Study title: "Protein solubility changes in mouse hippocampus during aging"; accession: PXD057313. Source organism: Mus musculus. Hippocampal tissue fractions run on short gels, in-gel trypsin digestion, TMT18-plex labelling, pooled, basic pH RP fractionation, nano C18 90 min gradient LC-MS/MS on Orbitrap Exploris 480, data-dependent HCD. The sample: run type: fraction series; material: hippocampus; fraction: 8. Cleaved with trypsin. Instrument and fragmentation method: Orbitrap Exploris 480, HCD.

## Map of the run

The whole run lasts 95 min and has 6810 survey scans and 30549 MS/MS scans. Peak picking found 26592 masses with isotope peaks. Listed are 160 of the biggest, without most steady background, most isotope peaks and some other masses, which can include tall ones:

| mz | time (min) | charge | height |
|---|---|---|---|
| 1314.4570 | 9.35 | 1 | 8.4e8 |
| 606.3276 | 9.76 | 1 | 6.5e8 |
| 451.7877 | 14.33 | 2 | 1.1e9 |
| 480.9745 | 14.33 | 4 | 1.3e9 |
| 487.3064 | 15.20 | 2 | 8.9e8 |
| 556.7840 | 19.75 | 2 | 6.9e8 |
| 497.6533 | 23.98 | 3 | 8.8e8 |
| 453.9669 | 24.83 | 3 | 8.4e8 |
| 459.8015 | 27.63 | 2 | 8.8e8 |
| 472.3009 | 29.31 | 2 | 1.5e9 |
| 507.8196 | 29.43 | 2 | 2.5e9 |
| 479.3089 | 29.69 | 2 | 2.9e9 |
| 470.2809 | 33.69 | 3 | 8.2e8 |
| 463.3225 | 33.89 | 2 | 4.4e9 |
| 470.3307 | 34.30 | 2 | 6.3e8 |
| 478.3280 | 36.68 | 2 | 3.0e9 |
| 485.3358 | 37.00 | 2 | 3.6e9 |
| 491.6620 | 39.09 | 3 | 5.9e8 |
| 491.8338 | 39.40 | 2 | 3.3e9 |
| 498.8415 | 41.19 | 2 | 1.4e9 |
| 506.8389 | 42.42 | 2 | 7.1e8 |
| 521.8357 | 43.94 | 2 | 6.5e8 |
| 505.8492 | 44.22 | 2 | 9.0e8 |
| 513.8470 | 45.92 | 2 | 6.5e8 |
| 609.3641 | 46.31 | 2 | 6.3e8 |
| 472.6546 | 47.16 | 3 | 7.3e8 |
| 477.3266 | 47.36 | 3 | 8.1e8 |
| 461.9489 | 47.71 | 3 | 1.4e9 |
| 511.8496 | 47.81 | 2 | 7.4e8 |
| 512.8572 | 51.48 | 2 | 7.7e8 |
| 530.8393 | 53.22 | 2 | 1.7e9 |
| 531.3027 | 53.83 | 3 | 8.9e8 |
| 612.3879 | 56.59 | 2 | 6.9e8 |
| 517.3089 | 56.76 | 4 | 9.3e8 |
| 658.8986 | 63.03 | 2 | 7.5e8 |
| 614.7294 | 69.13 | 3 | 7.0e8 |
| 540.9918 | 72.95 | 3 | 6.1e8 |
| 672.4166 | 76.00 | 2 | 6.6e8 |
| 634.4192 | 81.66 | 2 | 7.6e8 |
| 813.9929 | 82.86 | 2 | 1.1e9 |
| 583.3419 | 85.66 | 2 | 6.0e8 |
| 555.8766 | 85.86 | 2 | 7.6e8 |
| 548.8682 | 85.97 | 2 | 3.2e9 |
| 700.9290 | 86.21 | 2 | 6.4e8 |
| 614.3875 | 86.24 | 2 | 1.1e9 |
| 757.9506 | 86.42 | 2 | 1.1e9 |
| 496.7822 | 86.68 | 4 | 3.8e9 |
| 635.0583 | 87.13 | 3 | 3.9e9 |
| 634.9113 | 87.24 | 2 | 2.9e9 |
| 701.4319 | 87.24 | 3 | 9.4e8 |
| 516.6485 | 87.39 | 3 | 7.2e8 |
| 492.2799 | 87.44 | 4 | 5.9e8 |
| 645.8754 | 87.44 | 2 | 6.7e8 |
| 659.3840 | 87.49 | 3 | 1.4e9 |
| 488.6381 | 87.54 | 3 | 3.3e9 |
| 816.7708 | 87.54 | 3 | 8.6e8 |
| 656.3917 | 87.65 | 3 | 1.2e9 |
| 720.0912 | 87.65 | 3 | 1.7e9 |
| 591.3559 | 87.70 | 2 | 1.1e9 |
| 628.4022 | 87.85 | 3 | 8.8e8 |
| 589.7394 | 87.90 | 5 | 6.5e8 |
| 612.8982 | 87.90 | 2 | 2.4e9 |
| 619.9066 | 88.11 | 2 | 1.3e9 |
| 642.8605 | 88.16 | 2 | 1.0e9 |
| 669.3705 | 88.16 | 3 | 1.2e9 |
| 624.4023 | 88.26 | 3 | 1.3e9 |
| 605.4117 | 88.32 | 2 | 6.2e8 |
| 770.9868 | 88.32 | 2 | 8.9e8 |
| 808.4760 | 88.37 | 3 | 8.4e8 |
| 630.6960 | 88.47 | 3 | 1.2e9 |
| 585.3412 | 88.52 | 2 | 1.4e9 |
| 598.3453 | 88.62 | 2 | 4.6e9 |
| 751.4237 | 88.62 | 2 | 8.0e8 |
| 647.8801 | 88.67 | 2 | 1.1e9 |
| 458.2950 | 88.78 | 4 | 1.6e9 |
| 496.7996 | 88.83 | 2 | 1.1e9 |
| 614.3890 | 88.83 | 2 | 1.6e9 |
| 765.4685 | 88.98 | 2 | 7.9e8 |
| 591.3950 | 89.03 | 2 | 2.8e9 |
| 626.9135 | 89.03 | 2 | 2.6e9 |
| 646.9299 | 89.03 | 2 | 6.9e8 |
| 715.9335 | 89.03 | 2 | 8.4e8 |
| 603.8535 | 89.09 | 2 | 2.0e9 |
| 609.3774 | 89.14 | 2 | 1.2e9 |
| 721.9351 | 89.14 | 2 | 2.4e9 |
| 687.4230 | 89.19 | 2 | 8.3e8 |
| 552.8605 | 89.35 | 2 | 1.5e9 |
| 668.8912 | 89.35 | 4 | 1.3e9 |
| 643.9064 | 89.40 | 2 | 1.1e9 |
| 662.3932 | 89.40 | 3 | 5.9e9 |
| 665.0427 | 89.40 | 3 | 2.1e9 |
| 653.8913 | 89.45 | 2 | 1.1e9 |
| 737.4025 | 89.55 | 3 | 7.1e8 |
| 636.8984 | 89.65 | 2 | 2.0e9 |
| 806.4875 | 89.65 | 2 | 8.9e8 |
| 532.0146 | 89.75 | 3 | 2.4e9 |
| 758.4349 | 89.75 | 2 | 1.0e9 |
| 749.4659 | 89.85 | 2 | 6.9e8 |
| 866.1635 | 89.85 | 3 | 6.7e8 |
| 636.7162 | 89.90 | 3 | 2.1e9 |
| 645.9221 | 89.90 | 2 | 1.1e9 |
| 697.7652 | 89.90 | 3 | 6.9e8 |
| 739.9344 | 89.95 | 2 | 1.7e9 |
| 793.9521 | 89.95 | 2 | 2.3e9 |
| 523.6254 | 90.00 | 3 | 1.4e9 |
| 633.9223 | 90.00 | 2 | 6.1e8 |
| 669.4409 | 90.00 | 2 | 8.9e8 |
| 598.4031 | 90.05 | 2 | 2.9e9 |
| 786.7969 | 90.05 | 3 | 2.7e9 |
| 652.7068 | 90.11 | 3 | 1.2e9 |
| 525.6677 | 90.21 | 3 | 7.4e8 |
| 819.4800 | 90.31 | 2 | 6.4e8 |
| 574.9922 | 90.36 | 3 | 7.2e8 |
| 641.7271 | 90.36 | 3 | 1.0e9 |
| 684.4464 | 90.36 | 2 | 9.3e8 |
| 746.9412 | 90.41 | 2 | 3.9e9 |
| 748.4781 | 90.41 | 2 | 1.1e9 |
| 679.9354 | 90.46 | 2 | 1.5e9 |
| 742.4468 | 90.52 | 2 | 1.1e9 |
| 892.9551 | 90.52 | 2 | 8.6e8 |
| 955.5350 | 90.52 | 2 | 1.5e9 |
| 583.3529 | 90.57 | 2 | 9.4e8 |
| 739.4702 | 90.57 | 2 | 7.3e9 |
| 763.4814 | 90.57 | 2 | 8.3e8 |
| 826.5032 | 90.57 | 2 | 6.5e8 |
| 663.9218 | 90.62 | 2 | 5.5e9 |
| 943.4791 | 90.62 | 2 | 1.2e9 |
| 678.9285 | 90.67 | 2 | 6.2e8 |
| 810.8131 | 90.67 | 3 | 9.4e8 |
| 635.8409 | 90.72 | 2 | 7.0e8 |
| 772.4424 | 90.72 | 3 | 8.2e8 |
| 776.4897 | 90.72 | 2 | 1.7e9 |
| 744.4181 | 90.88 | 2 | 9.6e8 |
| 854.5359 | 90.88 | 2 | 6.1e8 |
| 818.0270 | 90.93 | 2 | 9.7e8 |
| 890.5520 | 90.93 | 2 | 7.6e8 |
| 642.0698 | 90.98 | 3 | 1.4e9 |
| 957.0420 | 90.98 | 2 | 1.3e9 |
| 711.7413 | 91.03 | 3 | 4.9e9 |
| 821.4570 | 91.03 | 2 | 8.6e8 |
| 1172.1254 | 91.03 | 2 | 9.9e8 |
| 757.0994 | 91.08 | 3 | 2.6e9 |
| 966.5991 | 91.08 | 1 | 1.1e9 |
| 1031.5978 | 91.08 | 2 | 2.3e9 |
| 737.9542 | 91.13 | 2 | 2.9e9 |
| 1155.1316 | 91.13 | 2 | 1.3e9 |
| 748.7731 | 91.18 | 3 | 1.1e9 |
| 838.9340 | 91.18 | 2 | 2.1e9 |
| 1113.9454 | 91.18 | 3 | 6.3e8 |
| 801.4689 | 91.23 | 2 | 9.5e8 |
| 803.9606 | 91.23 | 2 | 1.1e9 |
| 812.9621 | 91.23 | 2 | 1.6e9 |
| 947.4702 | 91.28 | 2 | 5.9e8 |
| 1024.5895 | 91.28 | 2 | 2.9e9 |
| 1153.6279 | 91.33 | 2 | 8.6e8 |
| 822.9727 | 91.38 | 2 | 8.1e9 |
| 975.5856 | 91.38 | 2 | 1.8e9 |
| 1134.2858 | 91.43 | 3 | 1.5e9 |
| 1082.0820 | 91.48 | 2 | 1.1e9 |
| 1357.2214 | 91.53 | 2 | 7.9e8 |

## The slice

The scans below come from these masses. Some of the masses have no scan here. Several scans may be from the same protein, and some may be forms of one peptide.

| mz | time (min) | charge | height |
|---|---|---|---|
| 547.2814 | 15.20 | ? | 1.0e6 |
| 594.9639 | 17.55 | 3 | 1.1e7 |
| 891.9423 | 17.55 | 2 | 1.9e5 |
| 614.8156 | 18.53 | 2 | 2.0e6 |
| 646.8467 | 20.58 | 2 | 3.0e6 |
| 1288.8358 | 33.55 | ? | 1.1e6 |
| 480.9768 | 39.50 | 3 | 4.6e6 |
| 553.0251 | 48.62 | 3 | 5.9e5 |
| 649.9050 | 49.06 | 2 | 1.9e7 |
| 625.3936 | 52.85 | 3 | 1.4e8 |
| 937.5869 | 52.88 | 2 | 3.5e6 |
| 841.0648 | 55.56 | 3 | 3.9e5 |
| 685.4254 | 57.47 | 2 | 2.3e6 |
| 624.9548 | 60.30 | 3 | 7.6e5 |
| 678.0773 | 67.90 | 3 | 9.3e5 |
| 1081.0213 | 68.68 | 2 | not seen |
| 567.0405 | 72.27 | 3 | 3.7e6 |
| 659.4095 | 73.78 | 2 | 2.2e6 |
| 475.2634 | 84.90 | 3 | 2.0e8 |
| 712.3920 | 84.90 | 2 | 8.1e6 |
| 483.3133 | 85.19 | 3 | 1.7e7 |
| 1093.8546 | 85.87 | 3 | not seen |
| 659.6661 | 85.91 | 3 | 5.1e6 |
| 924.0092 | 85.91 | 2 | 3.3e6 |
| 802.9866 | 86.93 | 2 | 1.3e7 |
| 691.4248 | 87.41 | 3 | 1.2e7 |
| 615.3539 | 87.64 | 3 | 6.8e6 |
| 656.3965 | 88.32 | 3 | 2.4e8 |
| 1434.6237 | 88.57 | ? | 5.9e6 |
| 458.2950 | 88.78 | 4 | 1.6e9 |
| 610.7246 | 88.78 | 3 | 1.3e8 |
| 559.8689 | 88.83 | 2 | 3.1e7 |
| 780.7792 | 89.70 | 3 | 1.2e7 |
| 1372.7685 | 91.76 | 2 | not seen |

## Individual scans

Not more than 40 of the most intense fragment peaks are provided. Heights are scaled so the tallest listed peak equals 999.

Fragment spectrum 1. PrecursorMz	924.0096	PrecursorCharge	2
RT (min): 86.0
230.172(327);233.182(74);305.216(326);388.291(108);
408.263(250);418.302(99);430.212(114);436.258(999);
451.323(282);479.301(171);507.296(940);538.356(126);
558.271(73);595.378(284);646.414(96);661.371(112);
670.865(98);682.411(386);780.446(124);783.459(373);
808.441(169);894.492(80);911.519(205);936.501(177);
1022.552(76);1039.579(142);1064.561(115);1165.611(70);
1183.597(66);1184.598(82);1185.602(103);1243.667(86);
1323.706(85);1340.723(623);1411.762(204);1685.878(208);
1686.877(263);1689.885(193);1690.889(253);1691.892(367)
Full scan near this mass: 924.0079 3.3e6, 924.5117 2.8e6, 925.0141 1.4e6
Possible sequences:
1. (tmtpro)-MAPGFQQTSGSK(tmtpro), 99%
Source protein: Glycerophosphodiester phosphodiesterase domain-containing protein 5 (Gdpd5, Q640M6)
Interpreted peaks:
ion	m/z
b1	436.258
b2	507.296
y10	1340.723
y4	682.411
y5	783.459
whole tag	305.216
y3	595.378
y1	451.323
a1	408.263
y6	911.519
y11	1411.762
b6	936.501
a2	479.301
b5	808.441
y7	1039.579
y2	538.356
a5	780.446
b7	1064.561
internal PGFQ	430.212
b4	661.371
y10^2	670.865
y9	1243.667
y10-NH3	1323.706
y6-NH3	894.492
y7-NH3	1022.552
internal PGFQQ	558.271
b8	1165.611

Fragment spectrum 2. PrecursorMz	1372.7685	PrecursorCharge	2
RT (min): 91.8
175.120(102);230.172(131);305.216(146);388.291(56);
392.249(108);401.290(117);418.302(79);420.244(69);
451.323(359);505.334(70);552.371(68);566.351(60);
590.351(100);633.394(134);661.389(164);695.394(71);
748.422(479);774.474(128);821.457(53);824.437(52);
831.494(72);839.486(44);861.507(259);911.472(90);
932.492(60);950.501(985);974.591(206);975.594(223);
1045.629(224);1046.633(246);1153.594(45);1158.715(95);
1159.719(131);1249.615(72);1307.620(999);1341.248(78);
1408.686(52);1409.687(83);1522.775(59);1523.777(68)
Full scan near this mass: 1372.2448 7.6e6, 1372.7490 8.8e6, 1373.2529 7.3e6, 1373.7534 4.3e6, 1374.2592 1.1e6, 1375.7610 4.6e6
Possible sequences:
1. (tmtpro)-DGLALGPGPFVTALEYATDTK(tmtpro), 90%
Source protein: Haloacid dehalogenase-like hydrolase domain-containing protein 2 (Hdhd2, Q3UGR5)
Interpreted peaks:
ion	m/z
y1	451.323
b4	661.389
whole tag	305.216
b5	774.474
a1	392.249
b3	590.351
b6	831.494
b1	420.244
y2	552.371
y5	839.486
Probable co-eluting peptide: (tmtpro)-SLQDIIAILGM(ox)DELSEEDK(tmtpro) (2+), giving b2 505.334, y2 566.351, b3 633.394, y3 695.394, b4 748.422, y4 824.437, b5 861.507, y5 911.472, b6 974.591, b7 1045.629, y7 1153.594, b8 1158.715

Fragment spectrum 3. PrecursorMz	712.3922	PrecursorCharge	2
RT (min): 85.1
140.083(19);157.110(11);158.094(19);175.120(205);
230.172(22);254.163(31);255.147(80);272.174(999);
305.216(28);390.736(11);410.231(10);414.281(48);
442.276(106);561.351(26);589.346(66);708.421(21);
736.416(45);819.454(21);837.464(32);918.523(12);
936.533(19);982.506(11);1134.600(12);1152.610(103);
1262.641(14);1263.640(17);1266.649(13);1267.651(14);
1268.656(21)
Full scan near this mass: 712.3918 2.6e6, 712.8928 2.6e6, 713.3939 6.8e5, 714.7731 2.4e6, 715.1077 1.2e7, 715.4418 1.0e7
Possible sequences:
1. (tmtpro)-HFFTVTDPR, 99%
Source protein: Sideroflexin-1 (Sfxn1, Q99JR1) (or a close relative)
Interpreted peaks:
ion	m/z
y2	272.174
y1	175.120
b1	442.276
b7	1152.610
y2-NH3	255.147
b2	589.346
a1	414.281
b3	736.416
b4	837.464
y2-H2O	254.163
whole tag	305.216
a2	561.351
b4-H2O	819.454
a3	708.421
y1-NH3	158.094
b5	936.533
b7-H2O	1134.600
b5-H2O	918.523
y1-H2O	157.110
y8	982.506
b4-H2O^2	410.231

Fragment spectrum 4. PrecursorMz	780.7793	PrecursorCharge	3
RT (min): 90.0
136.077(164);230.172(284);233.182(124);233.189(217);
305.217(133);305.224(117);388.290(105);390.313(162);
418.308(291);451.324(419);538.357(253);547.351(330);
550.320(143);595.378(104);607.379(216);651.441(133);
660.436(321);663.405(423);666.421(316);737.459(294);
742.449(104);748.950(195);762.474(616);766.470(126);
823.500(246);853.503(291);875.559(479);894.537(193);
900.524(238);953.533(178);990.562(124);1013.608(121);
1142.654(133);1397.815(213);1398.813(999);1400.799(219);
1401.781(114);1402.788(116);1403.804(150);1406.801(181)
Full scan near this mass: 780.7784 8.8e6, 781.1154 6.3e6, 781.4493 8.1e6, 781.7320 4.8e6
Possible sequences:
1. (tmtpro)-SASLVLPSYQHSDLSK(tmtpro), 99%
Source protein: Protein furry homolog (Fry, E9Q8I9)
Interpreted peaks:
ion	m/z
b5	762.474
b6	875.559
b4	663.405
y1	451.324
y5	853.503
y2	538.357
Imm-Y	136.077
b3	550.320
y3	651.441
whole tag	305.217
y4	766.470
y6	990.562

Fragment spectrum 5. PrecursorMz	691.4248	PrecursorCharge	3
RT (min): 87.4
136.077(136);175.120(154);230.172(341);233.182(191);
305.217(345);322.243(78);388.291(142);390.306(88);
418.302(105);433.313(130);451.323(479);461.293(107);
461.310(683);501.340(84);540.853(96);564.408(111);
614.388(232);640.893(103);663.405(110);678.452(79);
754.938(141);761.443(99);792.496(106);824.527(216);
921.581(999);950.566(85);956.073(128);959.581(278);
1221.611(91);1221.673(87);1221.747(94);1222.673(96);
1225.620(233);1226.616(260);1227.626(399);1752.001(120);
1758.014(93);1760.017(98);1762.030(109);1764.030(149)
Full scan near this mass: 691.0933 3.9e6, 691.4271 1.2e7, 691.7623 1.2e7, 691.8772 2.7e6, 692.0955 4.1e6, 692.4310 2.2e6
Possible sequences:
1. (tmtpro)-LK(tmtpro)ETAENNLK(tmtpro), 99%
Source protein: Heat shock protein 105 kDa (Hsph1, Q61699)
Interpreted peaks:
ion	m/z
y1	451.323
whole tag	305.217
b8^2	754.938
y1-H2O	433.313
y2	564.408
y4	792.496
b1	418.302
b6^2	640.893
y8	1222.673
b4^2	540.853
a1	390.306
y3	678.452

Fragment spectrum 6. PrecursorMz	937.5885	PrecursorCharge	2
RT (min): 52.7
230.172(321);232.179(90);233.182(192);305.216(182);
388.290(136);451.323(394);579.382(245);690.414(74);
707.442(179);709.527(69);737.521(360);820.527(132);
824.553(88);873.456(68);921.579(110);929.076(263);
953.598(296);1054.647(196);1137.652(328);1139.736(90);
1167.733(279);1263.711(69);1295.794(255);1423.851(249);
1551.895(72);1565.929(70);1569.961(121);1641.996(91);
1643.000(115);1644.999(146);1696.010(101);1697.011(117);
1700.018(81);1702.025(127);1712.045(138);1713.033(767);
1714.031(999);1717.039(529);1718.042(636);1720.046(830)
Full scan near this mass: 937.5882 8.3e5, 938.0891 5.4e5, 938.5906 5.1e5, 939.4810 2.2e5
Possible sequences:
1. (tmtpro)-K(tmtpro)SETLQQK(tmtpro), 99%
Source protein: Microtubule-associated protein 1A (Map1a, Q9QYR6)
Interpreted peaks:
ion	m/z
y1	451.323
b1	737.521
y7	1137.652
b3	953.598
b5	1167.733
p-NH3^2	929.076
b6	1295.794
b7	1423.851
y2	579.382
b4	1054.647
whole tag	305.216
y3	707.442
y4	820.527
y5	921.579
a5	1139.736
b2	824.553
y3-NH3	690.414
a1	709.527

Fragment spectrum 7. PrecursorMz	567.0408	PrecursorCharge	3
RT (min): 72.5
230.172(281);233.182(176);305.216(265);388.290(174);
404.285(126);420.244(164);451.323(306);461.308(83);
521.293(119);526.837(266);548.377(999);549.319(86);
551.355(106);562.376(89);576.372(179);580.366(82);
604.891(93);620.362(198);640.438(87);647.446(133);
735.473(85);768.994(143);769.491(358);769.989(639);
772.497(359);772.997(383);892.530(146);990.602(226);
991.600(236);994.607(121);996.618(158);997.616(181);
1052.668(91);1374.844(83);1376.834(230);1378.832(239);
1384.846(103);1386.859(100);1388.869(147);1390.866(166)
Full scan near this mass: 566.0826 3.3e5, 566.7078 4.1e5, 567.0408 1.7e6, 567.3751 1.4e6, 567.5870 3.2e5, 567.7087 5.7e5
Possible sequences:
1. (tmtpro)-DTVK(tmtpro)VPK(tmtpro), 99%
Source protein: Isoform 2 of Epsin-2 (Epn2, Q8CHU3-2) (or a close relative)
Interpreted peaks:
ion	m/z
y2	548.377
y1	451.323
b4^2	526.837
whole tag	305.216
b3	620.362
b5^2	576.372
b1	420.244
y3	647.446
b2	521.293
b4	1052.668
y6^2	640.438

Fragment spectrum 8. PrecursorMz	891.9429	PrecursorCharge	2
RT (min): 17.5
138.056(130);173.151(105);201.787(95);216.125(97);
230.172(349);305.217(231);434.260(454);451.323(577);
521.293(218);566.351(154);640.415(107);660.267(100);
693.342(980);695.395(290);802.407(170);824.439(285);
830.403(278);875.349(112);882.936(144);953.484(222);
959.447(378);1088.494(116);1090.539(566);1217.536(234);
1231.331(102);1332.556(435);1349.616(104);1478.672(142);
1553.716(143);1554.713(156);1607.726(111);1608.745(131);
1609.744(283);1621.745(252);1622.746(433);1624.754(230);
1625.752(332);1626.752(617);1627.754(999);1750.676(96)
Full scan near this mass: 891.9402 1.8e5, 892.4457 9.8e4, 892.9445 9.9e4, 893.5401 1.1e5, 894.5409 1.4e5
Possible sequences:
1. (tmtpro)-ESGDHEEEDK(tmtpro), 99%
Source protein: Hepatoma-derived growth factor (Hdgf, P51859)
Interpreted peaks:
ion	m/z
b4	693.342
y1	451.323
y6	1090.539
b1	434.260
b9	1332.556
b6	959.447
y3	695.395
y4	824.439
b5	830.403
b8	1217.536
whole tag	305.217
y5	953.484
b2	521.293
a5	802.407
y2	566.351
p-H2O^2	882.936
b7	1088.494
y9	1349.616

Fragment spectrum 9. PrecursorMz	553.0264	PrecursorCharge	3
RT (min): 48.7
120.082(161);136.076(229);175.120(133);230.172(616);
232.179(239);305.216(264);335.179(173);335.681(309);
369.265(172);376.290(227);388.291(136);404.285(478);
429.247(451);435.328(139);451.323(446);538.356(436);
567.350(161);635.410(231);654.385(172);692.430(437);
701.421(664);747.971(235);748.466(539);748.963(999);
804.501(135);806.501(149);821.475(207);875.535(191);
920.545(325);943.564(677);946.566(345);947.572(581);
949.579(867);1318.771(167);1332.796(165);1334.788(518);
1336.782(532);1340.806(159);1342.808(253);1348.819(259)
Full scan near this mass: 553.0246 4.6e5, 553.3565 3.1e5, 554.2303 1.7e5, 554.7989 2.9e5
Possible sequences:
1. (tmtpro)-K(tmtpro)VEGPSK(tmtpro), 98%
Source protein: MKIAA0218 protein (Tatdn2, Q571H2)
Interpreted peaks:
ion	m/z
y1	451.323
y4	692.430
y2	538.356
y6	920.545
whole tag	305.216
y3	635.410
y5	821.475
b1^2	369.265

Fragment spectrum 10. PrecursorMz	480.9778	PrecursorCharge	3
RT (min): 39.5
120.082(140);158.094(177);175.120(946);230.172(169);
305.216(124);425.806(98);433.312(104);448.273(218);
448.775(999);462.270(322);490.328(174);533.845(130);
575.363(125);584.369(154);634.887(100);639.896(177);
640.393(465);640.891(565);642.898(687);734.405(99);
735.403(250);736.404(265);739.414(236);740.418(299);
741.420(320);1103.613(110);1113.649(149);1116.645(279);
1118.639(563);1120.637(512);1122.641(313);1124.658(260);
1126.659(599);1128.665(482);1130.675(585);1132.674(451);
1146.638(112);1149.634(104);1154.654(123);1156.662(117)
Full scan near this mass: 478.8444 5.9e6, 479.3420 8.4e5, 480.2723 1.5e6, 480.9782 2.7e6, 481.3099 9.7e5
Possible sequences:
1. (tmtpro)-LK(tmtpro)ESTVR, 99%
Source protein: Sorting nexin-3 (Snx3, O70492)
Interpreted peaks:
ion	m/z
y1	175.120
y4	462.270
y1-NH3	158.094
b3^2	490.328
b5^2	584.369
b4^2	533.845
b5-H2O^2	575.363
whole tag	305.216
b2^2	425.806

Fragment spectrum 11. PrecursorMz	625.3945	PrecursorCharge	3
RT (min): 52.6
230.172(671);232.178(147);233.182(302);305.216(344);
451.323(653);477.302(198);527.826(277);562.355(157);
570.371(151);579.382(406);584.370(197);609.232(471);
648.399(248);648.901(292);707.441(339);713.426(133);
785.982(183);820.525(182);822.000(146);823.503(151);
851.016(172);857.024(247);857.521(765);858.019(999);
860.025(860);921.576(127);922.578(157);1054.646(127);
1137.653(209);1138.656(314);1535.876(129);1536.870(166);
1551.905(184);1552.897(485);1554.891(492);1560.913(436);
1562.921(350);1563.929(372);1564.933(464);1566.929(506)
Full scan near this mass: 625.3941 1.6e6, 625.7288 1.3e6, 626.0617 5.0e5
The same neutral mass as scan 6, in a different charge state and at about the same time. The peaks in common include scan 6's b4, y1, y2, y3, y4, y5 and y7.
Possible sequences:
1. (tmtpro)-K(tmtpro)SETLQQK(tmtpro), 99%
Source protein: Microtubule-associated protein 1A (Map1a, Q9QYR6)
Interpreted peaks:
ion	m/z
y1	451.323
y2	579.382
whole tag	305.216
y3	707.441
b6^2+i	648.901
b4^2	527.826
b6^2	648.399
y7	1137.653
b3^2	477.302
b5^2	584.370
y4	820.525
y2-NH3	562.355
y5	921.576
b4	1054.646

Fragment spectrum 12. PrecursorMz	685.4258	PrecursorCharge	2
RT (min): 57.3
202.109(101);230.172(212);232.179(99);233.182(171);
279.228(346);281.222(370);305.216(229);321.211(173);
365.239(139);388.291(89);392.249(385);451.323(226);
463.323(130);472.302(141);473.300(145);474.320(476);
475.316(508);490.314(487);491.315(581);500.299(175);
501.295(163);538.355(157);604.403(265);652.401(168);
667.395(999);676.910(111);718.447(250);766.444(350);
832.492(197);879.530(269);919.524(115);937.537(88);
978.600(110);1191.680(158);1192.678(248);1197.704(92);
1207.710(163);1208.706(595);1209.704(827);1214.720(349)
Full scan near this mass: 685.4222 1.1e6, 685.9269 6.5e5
Possible sequences:
1. (tmtpro)-SVLNNSK(tmtpro), 99%
Source protein: Girdin (Ccdc88a, Q5SNZ0)
Interpreted peaks:
ion	m/z
b2	491.315
b1	392.249
y4	766.444
y5	879.530
b3	604.403
b4	718.447
whole tag	305.216
y1	451.323
b5	832.492
y3	652.401
y2	538.355
a2	463.323
b6	919.524
p-NH3^2	676.910
y6	978.600

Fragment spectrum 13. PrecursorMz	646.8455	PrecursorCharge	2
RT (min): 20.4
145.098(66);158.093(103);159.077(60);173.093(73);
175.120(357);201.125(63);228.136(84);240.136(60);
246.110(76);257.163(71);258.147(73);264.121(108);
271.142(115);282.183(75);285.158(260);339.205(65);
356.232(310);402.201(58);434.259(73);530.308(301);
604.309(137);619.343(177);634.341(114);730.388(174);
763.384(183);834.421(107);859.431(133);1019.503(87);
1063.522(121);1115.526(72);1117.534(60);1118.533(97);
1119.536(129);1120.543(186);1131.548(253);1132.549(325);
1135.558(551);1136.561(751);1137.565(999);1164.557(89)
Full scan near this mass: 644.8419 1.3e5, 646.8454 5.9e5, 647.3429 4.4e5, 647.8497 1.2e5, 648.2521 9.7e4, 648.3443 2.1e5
Possible sequences:
1. (tmtpro)-EEAEAQGVR, 99%
Source protein: Hepatoma-derived growth factor (Hdgf, P51859)
Interpreted peaks:
ion	m/z
y1	175.120
y5	530.308
internal QGV	285.158
b4	763.384
y7	730.388
y8	859.431
b3	634.341
b5	834.421
y1-NH3	158.093
b7	1019.503
b1	434.259
y2-NH3	257.163

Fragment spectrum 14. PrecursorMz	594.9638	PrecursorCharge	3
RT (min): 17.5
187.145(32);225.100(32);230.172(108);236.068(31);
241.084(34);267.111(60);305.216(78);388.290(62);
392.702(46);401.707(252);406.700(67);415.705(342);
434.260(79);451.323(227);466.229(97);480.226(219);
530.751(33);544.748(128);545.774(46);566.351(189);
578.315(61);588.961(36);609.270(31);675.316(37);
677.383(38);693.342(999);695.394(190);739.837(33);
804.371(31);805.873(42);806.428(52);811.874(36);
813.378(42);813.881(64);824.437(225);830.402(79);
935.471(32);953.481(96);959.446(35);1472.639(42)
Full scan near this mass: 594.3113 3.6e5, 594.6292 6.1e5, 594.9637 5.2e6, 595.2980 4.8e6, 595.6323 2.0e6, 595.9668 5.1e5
Same neutral mass as scan 8, in a different charge state and at about the same time. Shared peaks include that scan's b4, b5, b6, y1, y2, y3, y4 and y5.
Possible sequences:
1. (tmtpro)-ESGDHEEEDK(tmtpro), 99%
Source protein: Hepatoma-derived growth factor (Hdgf, P51859)
Interpreted peaks:
ion	m/z
b4	693.342
b5^2	415.705
y1	451.323
y4	824.437
b6^2	480.226
y3	695.394
y2	566.351
b7^2	544.748
y5	953.481
b1	434.260
b5	830.402
whole tag	305.216
b5-H2O^2	406.700
b3	578.315
internal HE	267.111
y4-H2O	806.428
y6^2	545.774
y3-H2O	677.383
y9^2	675.316
p-H2O^3	588.961
b6	959.446
y5-H2O	935.471
b8^2	609.270

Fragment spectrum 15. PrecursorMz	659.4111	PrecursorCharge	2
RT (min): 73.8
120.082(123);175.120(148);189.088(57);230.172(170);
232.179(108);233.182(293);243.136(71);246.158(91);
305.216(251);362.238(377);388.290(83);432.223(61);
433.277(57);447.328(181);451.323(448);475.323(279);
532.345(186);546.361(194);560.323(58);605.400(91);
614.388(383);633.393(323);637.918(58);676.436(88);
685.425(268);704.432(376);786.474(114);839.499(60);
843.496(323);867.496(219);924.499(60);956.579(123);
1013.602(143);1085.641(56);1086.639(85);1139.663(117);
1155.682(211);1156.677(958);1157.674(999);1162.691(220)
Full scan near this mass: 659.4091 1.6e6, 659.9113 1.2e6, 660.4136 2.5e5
Possible sequences:
1. (tmtpro)-GIGTAYK(tmtpro), 99%
Source protein: Serine/threonine-protein kinase MRCK beta (Cdc42bpb, Q7TT50)
Interpreted peaks:
ion	m/z
y1	451.323
y2	614.388
b1	362.238
b5	704.432
b4	633.393
y5	843.496
b2	475.323
y3	685.425
whole tag	305.216
b6	867.496
b3	532.345
a2	447.328
y6	956.579
y4	786.474
a4	605.400
a5	676.436
a6	839.499

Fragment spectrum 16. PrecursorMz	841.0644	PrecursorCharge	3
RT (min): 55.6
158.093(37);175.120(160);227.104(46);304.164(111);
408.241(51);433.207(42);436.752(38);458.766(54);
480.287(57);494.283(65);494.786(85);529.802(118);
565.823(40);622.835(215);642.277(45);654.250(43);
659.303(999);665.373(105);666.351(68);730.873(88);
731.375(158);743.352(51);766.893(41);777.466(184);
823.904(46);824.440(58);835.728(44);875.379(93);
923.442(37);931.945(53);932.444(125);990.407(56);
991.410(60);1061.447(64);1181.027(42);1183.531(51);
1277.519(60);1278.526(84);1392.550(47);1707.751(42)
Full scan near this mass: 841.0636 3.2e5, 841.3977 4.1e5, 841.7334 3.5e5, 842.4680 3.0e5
Possible sequences:
1. (tmtpro)-RGPAETAAADSEADTDPEEER, 99%
Source protein: F-box only protein 31 (Fbxo31, Q3TQF0)
Interpreted peaks:
ion	m/z
y5	659.303
b10^2	622.835
y1	175.120
b8^2	529.802
y2	304.164
y7	875.379
b12^2	730.873
y11+i	1278.526
b11^2	666.351
b7^2	494.283
y9	1061.447
y8+i	991.410
y11	1277.519
y8	990.407
b6^2	458.766
b16^2	931.945
b5^2	408.241
y12	1392.550
b14^2	823.904
internal PE	227.104
y5-NH3	642.277
y3	433.207
y1-NH3	158.093

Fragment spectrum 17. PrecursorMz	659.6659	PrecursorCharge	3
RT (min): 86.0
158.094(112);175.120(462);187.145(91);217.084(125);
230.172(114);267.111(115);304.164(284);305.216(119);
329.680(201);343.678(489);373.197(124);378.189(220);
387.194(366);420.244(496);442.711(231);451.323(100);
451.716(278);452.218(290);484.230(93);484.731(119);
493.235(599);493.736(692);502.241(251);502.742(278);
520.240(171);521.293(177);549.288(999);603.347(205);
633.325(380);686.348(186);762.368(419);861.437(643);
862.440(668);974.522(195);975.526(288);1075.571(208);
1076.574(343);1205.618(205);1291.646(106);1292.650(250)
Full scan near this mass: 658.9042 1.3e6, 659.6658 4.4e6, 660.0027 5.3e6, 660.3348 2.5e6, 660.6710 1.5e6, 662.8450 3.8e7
Possible sequences:
1. (tmtpro)-DEHSETIVELSEER, 99%
Source protein: Girdin (Ccdc88a, Q5SNZ0)
Interpreted peaks:
ion	m/z
b2	549.288
b6-H2O^2+i	493.736
y7+i	862.440
y7	861.437
b6-H2O^2	493.235
b1	420.244
b3^2	343.678
y1	175.120
y6	762.368
y5	633.325
b4^2	387.194
b5^2+i	452.218
y2	304.164
b5^2	451.716
b6^2+i	502.742
b6^2	502.241
b5-H2O^2	442.711
b4-H2O^2	378.189
y9	1075.571
y8	974.522
b3	686.348
a2	521.293
y4	520.240
internal SE	217.084
whole tag	305.216
internal EH	267.111
y1-NH3	158.094
y11	1291.646

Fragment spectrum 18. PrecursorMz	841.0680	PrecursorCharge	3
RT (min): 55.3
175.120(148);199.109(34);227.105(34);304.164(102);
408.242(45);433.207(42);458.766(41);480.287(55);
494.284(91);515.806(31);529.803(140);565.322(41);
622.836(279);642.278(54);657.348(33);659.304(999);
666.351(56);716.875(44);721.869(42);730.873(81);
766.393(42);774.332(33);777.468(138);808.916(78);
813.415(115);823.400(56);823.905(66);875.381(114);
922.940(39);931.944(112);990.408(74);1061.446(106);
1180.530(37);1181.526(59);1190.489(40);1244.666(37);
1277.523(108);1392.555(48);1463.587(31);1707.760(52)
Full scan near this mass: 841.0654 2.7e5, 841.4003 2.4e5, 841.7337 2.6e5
Same precursor as scan 16 and at about the same time. Shared peaks include that scan's y2, y3, y5, y7, y8, y9, y11 and y12.
Possible sequences:
1. (tmtpro)-RGPAETAAADSEADTDPEEER, 99%
Source protein: F-box only protein 31 (Fbxo31, Q3TQF0)
Interpreted peaks:
ion	m/z
y5	659.304
b10^2	622.836
y1	175.120
b8^2	529.803
y7	875.381
b16^2	931.944
y11	1277.523
y9	1061.446
y2	304.164
b7^2	494.284
b12^2	730.873
y8	990.408
b14^2	823.905
b11^2	666.351
y5-NH3	642.278
y12	1392.555
b5^2	408.242
y3	433.207
b12-H2O^2	721.869
b13^2	766.393
b6^2	458.766
b9^2	565.322
y10	1190.489
b16-H2O^2	922.940
b10	1244.666
internal PE	227.105
internal PE-CO	199.109
b11-H2O^2	657.348
y6	774.332
y13	1463.587

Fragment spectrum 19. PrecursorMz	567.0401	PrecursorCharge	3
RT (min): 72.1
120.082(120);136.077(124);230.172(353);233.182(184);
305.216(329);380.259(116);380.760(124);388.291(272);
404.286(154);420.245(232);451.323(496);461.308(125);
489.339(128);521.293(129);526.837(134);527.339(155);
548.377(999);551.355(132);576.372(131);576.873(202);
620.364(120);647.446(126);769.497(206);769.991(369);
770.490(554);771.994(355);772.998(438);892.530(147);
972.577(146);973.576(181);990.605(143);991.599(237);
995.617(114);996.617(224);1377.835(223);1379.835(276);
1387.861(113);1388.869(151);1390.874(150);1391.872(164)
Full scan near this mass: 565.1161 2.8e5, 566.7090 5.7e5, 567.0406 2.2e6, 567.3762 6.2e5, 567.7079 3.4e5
Same precursor as scan 7 and at about the same time. Recurring here: that scan's b1, b2, b3, b4^2, b5^2, y1, y2 and y3.
Possible sequences:
1. (tmtpro)-DTVK(tmtpro)VPK(tmtpro), 99%
Source protein: Isoform 2 of Epsin-2 (Epn2, Q8CHU3-2) (or a close relative)
Interpreted peaks:
ion	m/z
y2	548.377
y1	451.323
whole tag	305.216
b1	420.245
b4^2+i	527.339
b4^2	526.837
b5^2	576.372
b2	521.293
y3	647.446
b3	620.364

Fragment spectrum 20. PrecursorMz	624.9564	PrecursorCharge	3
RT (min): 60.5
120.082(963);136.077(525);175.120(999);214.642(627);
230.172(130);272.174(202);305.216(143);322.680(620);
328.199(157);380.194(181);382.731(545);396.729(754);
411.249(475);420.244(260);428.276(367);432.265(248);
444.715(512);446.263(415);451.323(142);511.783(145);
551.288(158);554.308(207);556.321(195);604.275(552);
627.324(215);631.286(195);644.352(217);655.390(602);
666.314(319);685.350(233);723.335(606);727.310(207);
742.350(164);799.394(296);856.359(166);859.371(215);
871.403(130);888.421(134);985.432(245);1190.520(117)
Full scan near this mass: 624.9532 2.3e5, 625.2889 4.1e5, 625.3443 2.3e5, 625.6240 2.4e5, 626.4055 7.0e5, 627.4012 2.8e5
Possible sequences:
1. (tmtpro)-DMDGFDEDSEPRR, 99%
Source protein: 45 kDa calcium-binding protein (Sdf4, Q61112)
Interpreted peaks:
ion	m/z
y1	175.120
Imm-F	120.082
y3^2	214.642
y5^2	322.680
b4	723.335
y10^2	604.275
y7^2	444.715
y3-NH3	411.249
y3	428.276
b3	666.314
b1	420.244
b6	985.432
y5	644.352
y5-NH3	627.324
y12^2	727.310
y6^2	380.194
y6-NH3	742.350
b2	551.288
whole tag	305.216
y7	888.421
y7-NH3	871.403
y10-NH3	1190.520

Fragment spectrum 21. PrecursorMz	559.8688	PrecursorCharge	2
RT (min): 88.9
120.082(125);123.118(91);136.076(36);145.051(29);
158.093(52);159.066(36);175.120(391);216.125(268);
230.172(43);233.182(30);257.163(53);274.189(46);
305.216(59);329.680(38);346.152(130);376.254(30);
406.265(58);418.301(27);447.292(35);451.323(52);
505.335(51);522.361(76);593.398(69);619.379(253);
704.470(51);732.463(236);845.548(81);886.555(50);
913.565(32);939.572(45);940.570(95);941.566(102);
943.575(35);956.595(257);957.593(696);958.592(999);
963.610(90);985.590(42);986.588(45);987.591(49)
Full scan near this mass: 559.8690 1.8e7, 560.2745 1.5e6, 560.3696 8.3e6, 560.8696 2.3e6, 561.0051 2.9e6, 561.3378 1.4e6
Possible sequences:
1. (tmtpro)-TVNLLVR, 99%
Source protein: MAM domain-containing glycosylphosphatidylinositol anchor protein 1 (Mdga1, Q0PMG2)
Interpreted peaks:
ion	m/z
y1	175.120
b3	619.379
b4	732.463
b5	845.548
whole tag	305.216
b1	406.265
y2-NH3	257.163
y1-NH3	158.093
b2	505.335
a4	704.470
y2	274.189

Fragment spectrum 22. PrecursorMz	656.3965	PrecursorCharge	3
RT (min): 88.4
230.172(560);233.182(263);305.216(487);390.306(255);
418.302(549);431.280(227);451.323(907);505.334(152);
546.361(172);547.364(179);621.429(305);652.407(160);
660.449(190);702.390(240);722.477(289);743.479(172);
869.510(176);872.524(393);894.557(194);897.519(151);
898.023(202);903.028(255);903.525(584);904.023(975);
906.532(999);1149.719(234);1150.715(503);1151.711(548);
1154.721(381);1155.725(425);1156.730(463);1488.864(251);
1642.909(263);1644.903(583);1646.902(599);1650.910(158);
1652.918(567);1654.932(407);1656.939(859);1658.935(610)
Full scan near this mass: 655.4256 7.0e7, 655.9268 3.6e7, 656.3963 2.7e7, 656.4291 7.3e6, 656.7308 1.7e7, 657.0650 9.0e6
Possible sequences:
1. (tmtpro)-ISVREPMQTGIK(tmtpro), 99%
Source protein: ATP synthase F(1) complex subunit alpha, mitochondrial (Atp5f1a, Q03265)
Interpreted peaks:
ion	m/z
y1	451.323
b1	418.302
whole tag	305.216
b5-NH3	872.524
y3	621.429
y4	722.477
a1	390.306
b10^2	702.390
b4-NH3	743.479
b2	505.334

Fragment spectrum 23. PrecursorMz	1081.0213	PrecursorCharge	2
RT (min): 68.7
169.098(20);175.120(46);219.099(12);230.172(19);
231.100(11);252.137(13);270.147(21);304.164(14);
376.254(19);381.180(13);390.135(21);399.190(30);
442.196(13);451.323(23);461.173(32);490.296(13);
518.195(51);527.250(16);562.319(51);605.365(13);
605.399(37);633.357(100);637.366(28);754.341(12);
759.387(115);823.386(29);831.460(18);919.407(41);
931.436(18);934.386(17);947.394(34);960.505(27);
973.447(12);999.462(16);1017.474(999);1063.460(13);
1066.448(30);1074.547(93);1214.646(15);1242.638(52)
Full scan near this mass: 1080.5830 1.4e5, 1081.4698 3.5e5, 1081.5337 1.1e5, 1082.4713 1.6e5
Possible sequences:
1. (tmtpro)-AGEAPTENPAPATEQSSAE, 90%
Source protein: Y-box-binding protein 3 (Ybx3, Q9JKB3)
Interpreted peaks:
ion	m/z
b4	633.357
b8	1074.547
b10	1242.638
b3	562.319
y9	919.407
b7	960.505
b1	376.254
b6	831.460
a10	1214.646
a4	605.365
y2	219.099

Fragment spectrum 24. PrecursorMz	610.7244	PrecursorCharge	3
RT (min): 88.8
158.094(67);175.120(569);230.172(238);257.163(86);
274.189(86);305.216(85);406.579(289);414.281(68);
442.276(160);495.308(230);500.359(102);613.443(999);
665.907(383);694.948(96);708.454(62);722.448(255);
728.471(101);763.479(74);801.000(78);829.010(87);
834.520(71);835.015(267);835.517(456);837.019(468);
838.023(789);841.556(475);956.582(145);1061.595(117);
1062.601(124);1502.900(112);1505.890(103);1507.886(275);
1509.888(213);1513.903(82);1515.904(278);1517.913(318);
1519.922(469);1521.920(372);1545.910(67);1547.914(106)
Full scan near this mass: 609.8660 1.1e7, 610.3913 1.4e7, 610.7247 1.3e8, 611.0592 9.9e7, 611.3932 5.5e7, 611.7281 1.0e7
Possible sequences:
1. (tmtpro)-HK(tmtpro)DIDILIVR, 99%
Source protein: Isocitrate dehydrogenase [NAD] subunit gamma 1, mitochondrial (Idh3g, P70404)
Interpreted peaks:
ion	m/z
y5	613.443
y1	175.120
y7	841.556
b6^2	665.907
b7^2	722.448
b3^2	495.308
b1	442.276
y8	956.582
y4	500.359
y6	728.471
y9^2	694.948
y2	274.189
y2-NH3	257.163
whole tag	305.216
a1	414.281
y1-NH3	158.094

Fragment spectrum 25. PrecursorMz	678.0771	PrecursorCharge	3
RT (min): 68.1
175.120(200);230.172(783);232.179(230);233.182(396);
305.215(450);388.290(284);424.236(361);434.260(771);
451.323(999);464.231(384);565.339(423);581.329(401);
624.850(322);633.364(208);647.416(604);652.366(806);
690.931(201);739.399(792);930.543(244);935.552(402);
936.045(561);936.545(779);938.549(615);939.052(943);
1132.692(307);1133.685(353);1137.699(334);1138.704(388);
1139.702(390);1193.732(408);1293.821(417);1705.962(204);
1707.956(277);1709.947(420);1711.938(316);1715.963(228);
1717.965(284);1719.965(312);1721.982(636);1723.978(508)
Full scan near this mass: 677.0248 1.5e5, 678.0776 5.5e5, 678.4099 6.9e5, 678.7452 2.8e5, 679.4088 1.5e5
Possible sequences:
1. (tmtpro)-EFASPGQQK(tmtpro)K(tmtpro), 99%
Source protein: Voltage-gated monoatomic cation channel TMEM109 (Tmem109, Q3UBX0)
Interpreted peaks:
ion	m/z
y1	451.323
b3	652.366
b4	739.399
b1	434.260
y6^2	647.416
whole tag	305.215
y6	1293.821
b2	581.329
y7^2	690.931

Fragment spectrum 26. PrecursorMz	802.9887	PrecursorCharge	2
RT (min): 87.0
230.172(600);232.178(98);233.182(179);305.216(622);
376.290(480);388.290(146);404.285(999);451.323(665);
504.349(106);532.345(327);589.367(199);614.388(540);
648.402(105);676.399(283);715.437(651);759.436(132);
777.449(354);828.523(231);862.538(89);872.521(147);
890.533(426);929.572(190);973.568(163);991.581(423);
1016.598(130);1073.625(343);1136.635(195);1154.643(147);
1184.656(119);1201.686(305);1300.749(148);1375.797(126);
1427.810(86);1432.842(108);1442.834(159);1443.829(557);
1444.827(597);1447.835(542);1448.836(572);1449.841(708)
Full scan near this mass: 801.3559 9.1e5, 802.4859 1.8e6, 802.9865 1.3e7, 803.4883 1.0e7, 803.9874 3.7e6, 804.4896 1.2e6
Possible sequences:
1. (tmtpro)-VQGSTLTYK(tmtpro), 99%
Source protein: Mth938 domain-containing protein (Aamdc, Q8R0P4)
Interpreted peaks:
ion	m/z
b1	404.285
y1	451.323
y3	715.437
whole tag	305.216
y2	614.388
a1	376.290
b6	890.533
b7	991.581
b5	777.449
y7	1073.625
b2	532.345
y8	1201.686
b4	676.399
y4	828.523
b3	589.367
b8-H2O	1136.635
y5	929.572
b7-H2O	973.568
b6-H2O	872.521
b8	1154.643
b5-H2O	759.436
y6	1016.598
y8-NH3	1184.656
a2	504.349
a4	648.402
a6	862.538

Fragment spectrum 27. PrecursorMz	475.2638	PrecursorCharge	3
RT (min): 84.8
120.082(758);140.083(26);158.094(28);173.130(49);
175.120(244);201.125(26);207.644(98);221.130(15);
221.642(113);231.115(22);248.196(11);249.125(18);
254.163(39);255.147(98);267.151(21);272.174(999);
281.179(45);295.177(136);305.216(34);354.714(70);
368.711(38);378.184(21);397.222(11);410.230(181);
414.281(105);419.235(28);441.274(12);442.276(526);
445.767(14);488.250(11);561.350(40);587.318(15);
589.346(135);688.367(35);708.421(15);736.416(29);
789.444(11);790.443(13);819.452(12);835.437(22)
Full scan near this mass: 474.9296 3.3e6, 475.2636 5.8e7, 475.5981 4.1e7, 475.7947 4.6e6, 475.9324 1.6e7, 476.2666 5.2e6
The same neutral mass as scan 3, at another charge and at about the same time. The peaks in common include scan 3's b1, b2, b3, y1 and y2.
Possible sequences:
1. (tmtpro)-HFFTVTDPR, 99%
Source protein: Sideroflexin-1 (Sfxn1, Q99JR1) (or a close relative)
Interpreted peaks:
ion	m/z
y2	272.174
Imm-F	120.082
b1	442.276
y1	175.120
b4-H2O^2	410.230
b2^2	295.177
b2	589.346
b1^2	221.642
a1	414.281
y2-NH3	255.147
internal TV-CO	173.130
a2	561.350
y2-H2O	254.163
b3^2	368.711
y6	688.367
whole tag	305.216
b3	736.416
b4^2	419.235
y1-NH3	158.094
internal TV	201.125
y7	835.437
internal FT-H2O	231.115
internal FT	249.125
y5	587.318
a3	708.421
internal FT-CO	221.130
b4-H2O	819.452
y4	488.250

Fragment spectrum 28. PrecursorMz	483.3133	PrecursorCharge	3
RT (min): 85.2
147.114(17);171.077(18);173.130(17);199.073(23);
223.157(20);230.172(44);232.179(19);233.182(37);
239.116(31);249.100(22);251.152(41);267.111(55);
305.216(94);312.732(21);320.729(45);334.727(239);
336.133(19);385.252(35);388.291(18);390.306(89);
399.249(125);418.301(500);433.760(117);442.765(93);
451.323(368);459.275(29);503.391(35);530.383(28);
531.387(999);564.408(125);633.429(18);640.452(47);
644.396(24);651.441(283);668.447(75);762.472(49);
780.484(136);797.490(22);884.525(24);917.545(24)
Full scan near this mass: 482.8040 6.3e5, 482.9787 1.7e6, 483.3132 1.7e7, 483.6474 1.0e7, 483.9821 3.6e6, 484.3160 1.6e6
Possible sequences:
1. (tmtpro)-ILHESIK(tmtpro), 99%
Source protein: Girdin (Ccdc88a, Q5SNZ0)
Interpreted peaks:
ion	m/z
b2	531.387
b1	418.301
y1	451.323
y3	651.441
b3^2	334.727
y4	780.484
y2	564.408
b4^2	399.249
b5-H2O^2	433.760
whole tag	305.216
b5^2	442.765
a1	390.306
b3	668.447
internal HE	267.111
y4-H2O	762.472
a3	640.452
internal LH	251.152
a2	503.391
internal HE-CO	239.116
y5^2	459.275
b5	884.525
y5	917.545
b4	797.490
internal HE-H2O	249.100
internal LH-CO	223.157
y3-H2O	633.429

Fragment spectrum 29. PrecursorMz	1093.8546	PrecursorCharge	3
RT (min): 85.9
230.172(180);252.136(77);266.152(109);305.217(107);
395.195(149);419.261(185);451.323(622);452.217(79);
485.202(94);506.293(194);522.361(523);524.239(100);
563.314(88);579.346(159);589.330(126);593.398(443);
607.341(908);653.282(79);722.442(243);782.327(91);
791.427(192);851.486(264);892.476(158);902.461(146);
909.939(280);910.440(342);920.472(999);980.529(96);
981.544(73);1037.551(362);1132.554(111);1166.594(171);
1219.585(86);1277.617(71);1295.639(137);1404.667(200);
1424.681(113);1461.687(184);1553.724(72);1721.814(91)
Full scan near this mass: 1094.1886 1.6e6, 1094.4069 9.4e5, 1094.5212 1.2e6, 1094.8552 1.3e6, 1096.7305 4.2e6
Possible sequences:
1. (tmtpro)-NSTPSEPDSGQGPPAEEEEGEEEAAK(tmtpro), 99%
Source protein: Hepatoma-derived growth factor (Hdgf, P51859)
Interpreted peaks:
ion	m/z
b6	920.472
b3	607.341
y1	451.323
y2	522.361
y3	593.398
y7	1037.551
y14^2+i	910.440
y14^2	909.939
y5	851.486
y4	722.442
b11	1404.667
b2	506.293
b5	791.427
b1	419.261
b12	1461.687
y8	1166.594
a3	579.346
a6	892.476
internal PPAE	395.195
b6-H2O	902.461
y9	1295.639
b3-H2O	589.330
y10	1424.681
b8	1132.554
internal PPA	266.152
whole tag	305.217
internal PPAEE	524.239
y6	980.529
internal PDSGQ	485.202
y13	1721.814
b9	1219.585
internal PPAEEE	653.282
internal GPP	252.136
y11	1553.724
y9-H2O	1277.617

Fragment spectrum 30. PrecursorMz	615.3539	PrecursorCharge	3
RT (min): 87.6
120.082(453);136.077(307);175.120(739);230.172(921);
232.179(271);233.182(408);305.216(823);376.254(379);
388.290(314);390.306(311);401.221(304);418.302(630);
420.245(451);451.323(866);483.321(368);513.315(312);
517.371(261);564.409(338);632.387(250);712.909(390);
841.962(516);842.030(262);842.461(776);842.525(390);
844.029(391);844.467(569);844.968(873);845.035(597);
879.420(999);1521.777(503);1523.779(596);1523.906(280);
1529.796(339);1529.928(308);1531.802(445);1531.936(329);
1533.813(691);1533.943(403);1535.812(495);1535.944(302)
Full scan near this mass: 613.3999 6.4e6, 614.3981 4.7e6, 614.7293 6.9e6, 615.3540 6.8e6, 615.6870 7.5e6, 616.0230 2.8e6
Possible sequences:
1. (tmtpro)-DIK(tmtpro)PSNFAMGR, 90%
Source protein: Tau-tubulin kinase 1 (Ttbk1, Q6PCN3) (or a close relative)
Interpreted peaks:
ion	m/z
y8	879.420
whole tag	305.216
y1	175.120
Imm-F	120.082
b1	420.245
y10^2	712.909
b3^2	483.321
b6^2	632.387

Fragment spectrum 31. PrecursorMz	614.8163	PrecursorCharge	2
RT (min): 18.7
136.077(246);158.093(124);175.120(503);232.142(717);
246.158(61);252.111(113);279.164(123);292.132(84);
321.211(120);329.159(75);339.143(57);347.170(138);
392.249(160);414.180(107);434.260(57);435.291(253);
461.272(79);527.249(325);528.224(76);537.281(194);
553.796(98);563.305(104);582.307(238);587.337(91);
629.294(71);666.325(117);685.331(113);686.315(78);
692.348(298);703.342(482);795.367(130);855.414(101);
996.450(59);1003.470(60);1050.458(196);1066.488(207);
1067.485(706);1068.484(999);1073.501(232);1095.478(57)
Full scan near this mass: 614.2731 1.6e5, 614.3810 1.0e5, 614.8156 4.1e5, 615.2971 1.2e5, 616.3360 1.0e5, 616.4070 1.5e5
Possible sequences:
1. (tmtpro)-EEEYQAR, 99%
Source protein: Regulating synaptic membrane exocytosis protein 2 (Rims2, Q9EQZ7)
Interpreted peaks:
ion	m/z
y1	175.120
b3	692.348
Imm-Y	136.077
y4	537.281
y6	795.367
y1-NH3	158.093
y5	666.325
b2	563.305
b4	855.414
y2	246.158
b1	434.260

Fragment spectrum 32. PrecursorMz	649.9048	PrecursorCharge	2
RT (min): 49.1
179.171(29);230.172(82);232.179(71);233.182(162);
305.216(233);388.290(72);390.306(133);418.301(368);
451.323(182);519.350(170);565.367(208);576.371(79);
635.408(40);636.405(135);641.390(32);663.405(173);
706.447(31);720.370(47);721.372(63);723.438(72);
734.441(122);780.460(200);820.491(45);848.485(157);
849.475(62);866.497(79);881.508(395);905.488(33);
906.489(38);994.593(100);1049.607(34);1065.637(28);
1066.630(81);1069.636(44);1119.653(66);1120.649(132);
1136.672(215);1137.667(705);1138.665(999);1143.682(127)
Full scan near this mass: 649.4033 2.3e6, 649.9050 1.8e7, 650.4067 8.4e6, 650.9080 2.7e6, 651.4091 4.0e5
Possible sequences:
1. (tmtpro)-LTGSANK(tmtpro), 99%
Source protein: Poly [ADP-ribose] polymerase 1 (Parp1, P11103)
Interpreted peaks:
ion	m/z
y6	881.508
b1	418.301
whole tag	305.216
y2	565.367
y5	780.460
y1	451.323
b4	663.405
b2	519.350
b6	848.485
y3	636.405
a1	390.306
b5	734.441
b3	576.371
y4	723.438
a6	820.491
a4	635.408
p-NH3^2	641.390
a5	706.447

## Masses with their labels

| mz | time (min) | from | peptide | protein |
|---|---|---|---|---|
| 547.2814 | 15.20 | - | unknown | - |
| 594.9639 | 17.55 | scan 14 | (tmtpro)-ESGDHEEEDK(tmtpro) | Hdgf |
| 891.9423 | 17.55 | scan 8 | (tmtpro)-ESGDHEEEDK(tmtpro) | Hdgf |
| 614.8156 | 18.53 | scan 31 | (tmtpro)-EEEYQAR | Rims2 |
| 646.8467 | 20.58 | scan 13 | (tmtpro)-EEAEAQGVR | Hdgf |
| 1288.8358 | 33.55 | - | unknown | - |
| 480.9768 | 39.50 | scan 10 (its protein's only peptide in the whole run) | (tmtpro)-LK(tmtpro)ESTVR | Snx3 (rests on one peptide) |
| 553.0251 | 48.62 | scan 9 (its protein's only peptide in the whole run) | (tmtpro)-K(tmtpro)VEGPSK(tmtpro) | Tatdn2 (rests on one peptide) |
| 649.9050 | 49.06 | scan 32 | (tmtpro)-LTGSANK(tmtpro) | Parp1 |
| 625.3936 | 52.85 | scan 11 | (tmtpro)-K(tmtpro)SETLQQK(tmtpro) | Map1a |
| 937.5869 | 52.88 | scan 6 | (tmtpro)-K(tmtpro)SETLQQK(tmtpro) | Map1a |
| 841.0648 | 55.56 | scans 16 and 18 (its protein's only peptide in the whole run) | (tmtpro)-RGPAETAAADSEADTDPEEER | Fbxo31 (rests on one peptide) |
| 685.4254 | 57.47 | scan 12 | (tmtpro)-SVLNNSK(tmtpro) | Ccdc88a |
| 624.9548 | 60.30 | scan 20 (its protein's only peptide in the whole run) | (tmtpro)-DMDGFDEDSEPRR | Sdf4 (rests on one peptide) |
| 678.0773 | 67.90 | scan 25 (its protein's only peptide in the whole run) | (tmtpro)-EFASPGQQK(tmtpro)K(tmtpro) | Tmem109 (rests on one peptide) |
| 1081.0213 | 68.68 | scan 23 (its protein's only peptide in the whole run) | (tmtpro)-AGEAPTENPAPATEQSSAE | Ybx3 (rests on one peptide) |
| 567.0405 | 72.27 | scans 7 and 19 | (tmtpro)-DTVK(tmtpro)VPK(tmtpro) | Epn2 (or a close relative) |
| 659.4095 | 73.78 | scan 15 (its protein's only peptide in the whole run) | (tmtpro)-GIGTAYK(tmtpro) | Cdc42bpb (rests on one peptide) |
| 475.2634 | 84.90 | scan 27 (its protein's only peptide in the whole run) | (tmtpro)-HFFTVTDPR | Sfxn1 (or a close relative) (rests on one peptide) |
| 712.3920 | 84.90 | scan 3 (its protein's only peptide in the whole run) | (tmtpro)-HFFTVTDPR | Sfxn1 (or a close relative) (rests on one peptide) |
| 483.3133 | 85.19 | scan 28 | (tmtpro)-ILHESIK(tmtpro) | Ccdc88a |
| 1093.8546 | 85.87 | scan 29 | (tmtpro)-NSTPSEPDSGQGPPAEEEEGEEEAAK(tmtpro) | Hdgf |
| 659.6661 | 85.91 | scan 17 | (tmtpro)-DEHSETIVELSEER | Ccdc88a |
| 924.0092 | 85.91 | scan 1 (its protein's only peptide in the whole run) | (tmtpro)-MAPGFQQTSGSK(tmtpro) | Gdpd5 (rests on one peptide) |
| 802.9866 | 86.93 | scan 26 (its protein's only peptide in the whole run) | (tmtpro)-VQGSTLTYK(tmtpro) | Aamdc (rests on one peptide) |
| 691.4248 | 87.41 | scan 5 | (tmtpro)-LK(tmtpro)ETAENNLK(tmtpro) | Hsph1 |
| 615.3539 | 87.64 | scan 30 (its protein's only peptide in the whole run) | (tmtpro)-DIK(tmtpro)PSNFAMGR | Ttbk1 (or a close relative) (rests on one peptide) |
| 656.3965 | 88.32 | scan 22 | (tmtpro)-ISVREPMQTGIK(tmtpro) | Atp5f1a |
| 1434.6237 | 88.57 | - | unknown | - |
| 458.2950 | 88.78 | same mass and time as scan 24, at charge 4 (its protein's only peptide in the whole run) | (tmtpro)-HK(tmtpro)DIDILIVR | Idh3g (rests on one peptide) |
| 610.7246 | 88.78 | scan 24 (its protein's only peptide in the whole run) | (tmtpro)-HK(tmtpro)DIDILIVR | Idh3g (rests on one peptide) |
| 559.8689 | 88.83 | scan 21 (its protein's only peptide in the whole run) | (tmtpro)-TVNLLVR | Mdga1 (rests on one peptide) |
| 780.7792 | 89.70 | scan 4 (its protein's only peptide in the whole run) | (tmtpro)-SASLVLPSYQHSDLSK(tmtpro) | Fry (rests on one peptide) |
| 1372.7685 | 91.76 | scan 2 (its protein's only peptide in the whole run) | (tmtpro)-DGLALGPGPFVTALEYATDTK(tmtpro) | Hdhd2 (rests on one peptide) |

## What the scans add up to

- Scans 8, 13, 14 and 29: 3 peptides of Hepatoma-derived growth factor (Hdgf, P51859). These scans cover residues 171-180 and 198-232 of its 237 residues.
- Scans 12, 17 and 28: 3 peptides of Girdin (Ccdc88a, Q5SNZ0). These scans cover residues 205-218, 591-597 and 1273-1279 of its 1873 residues.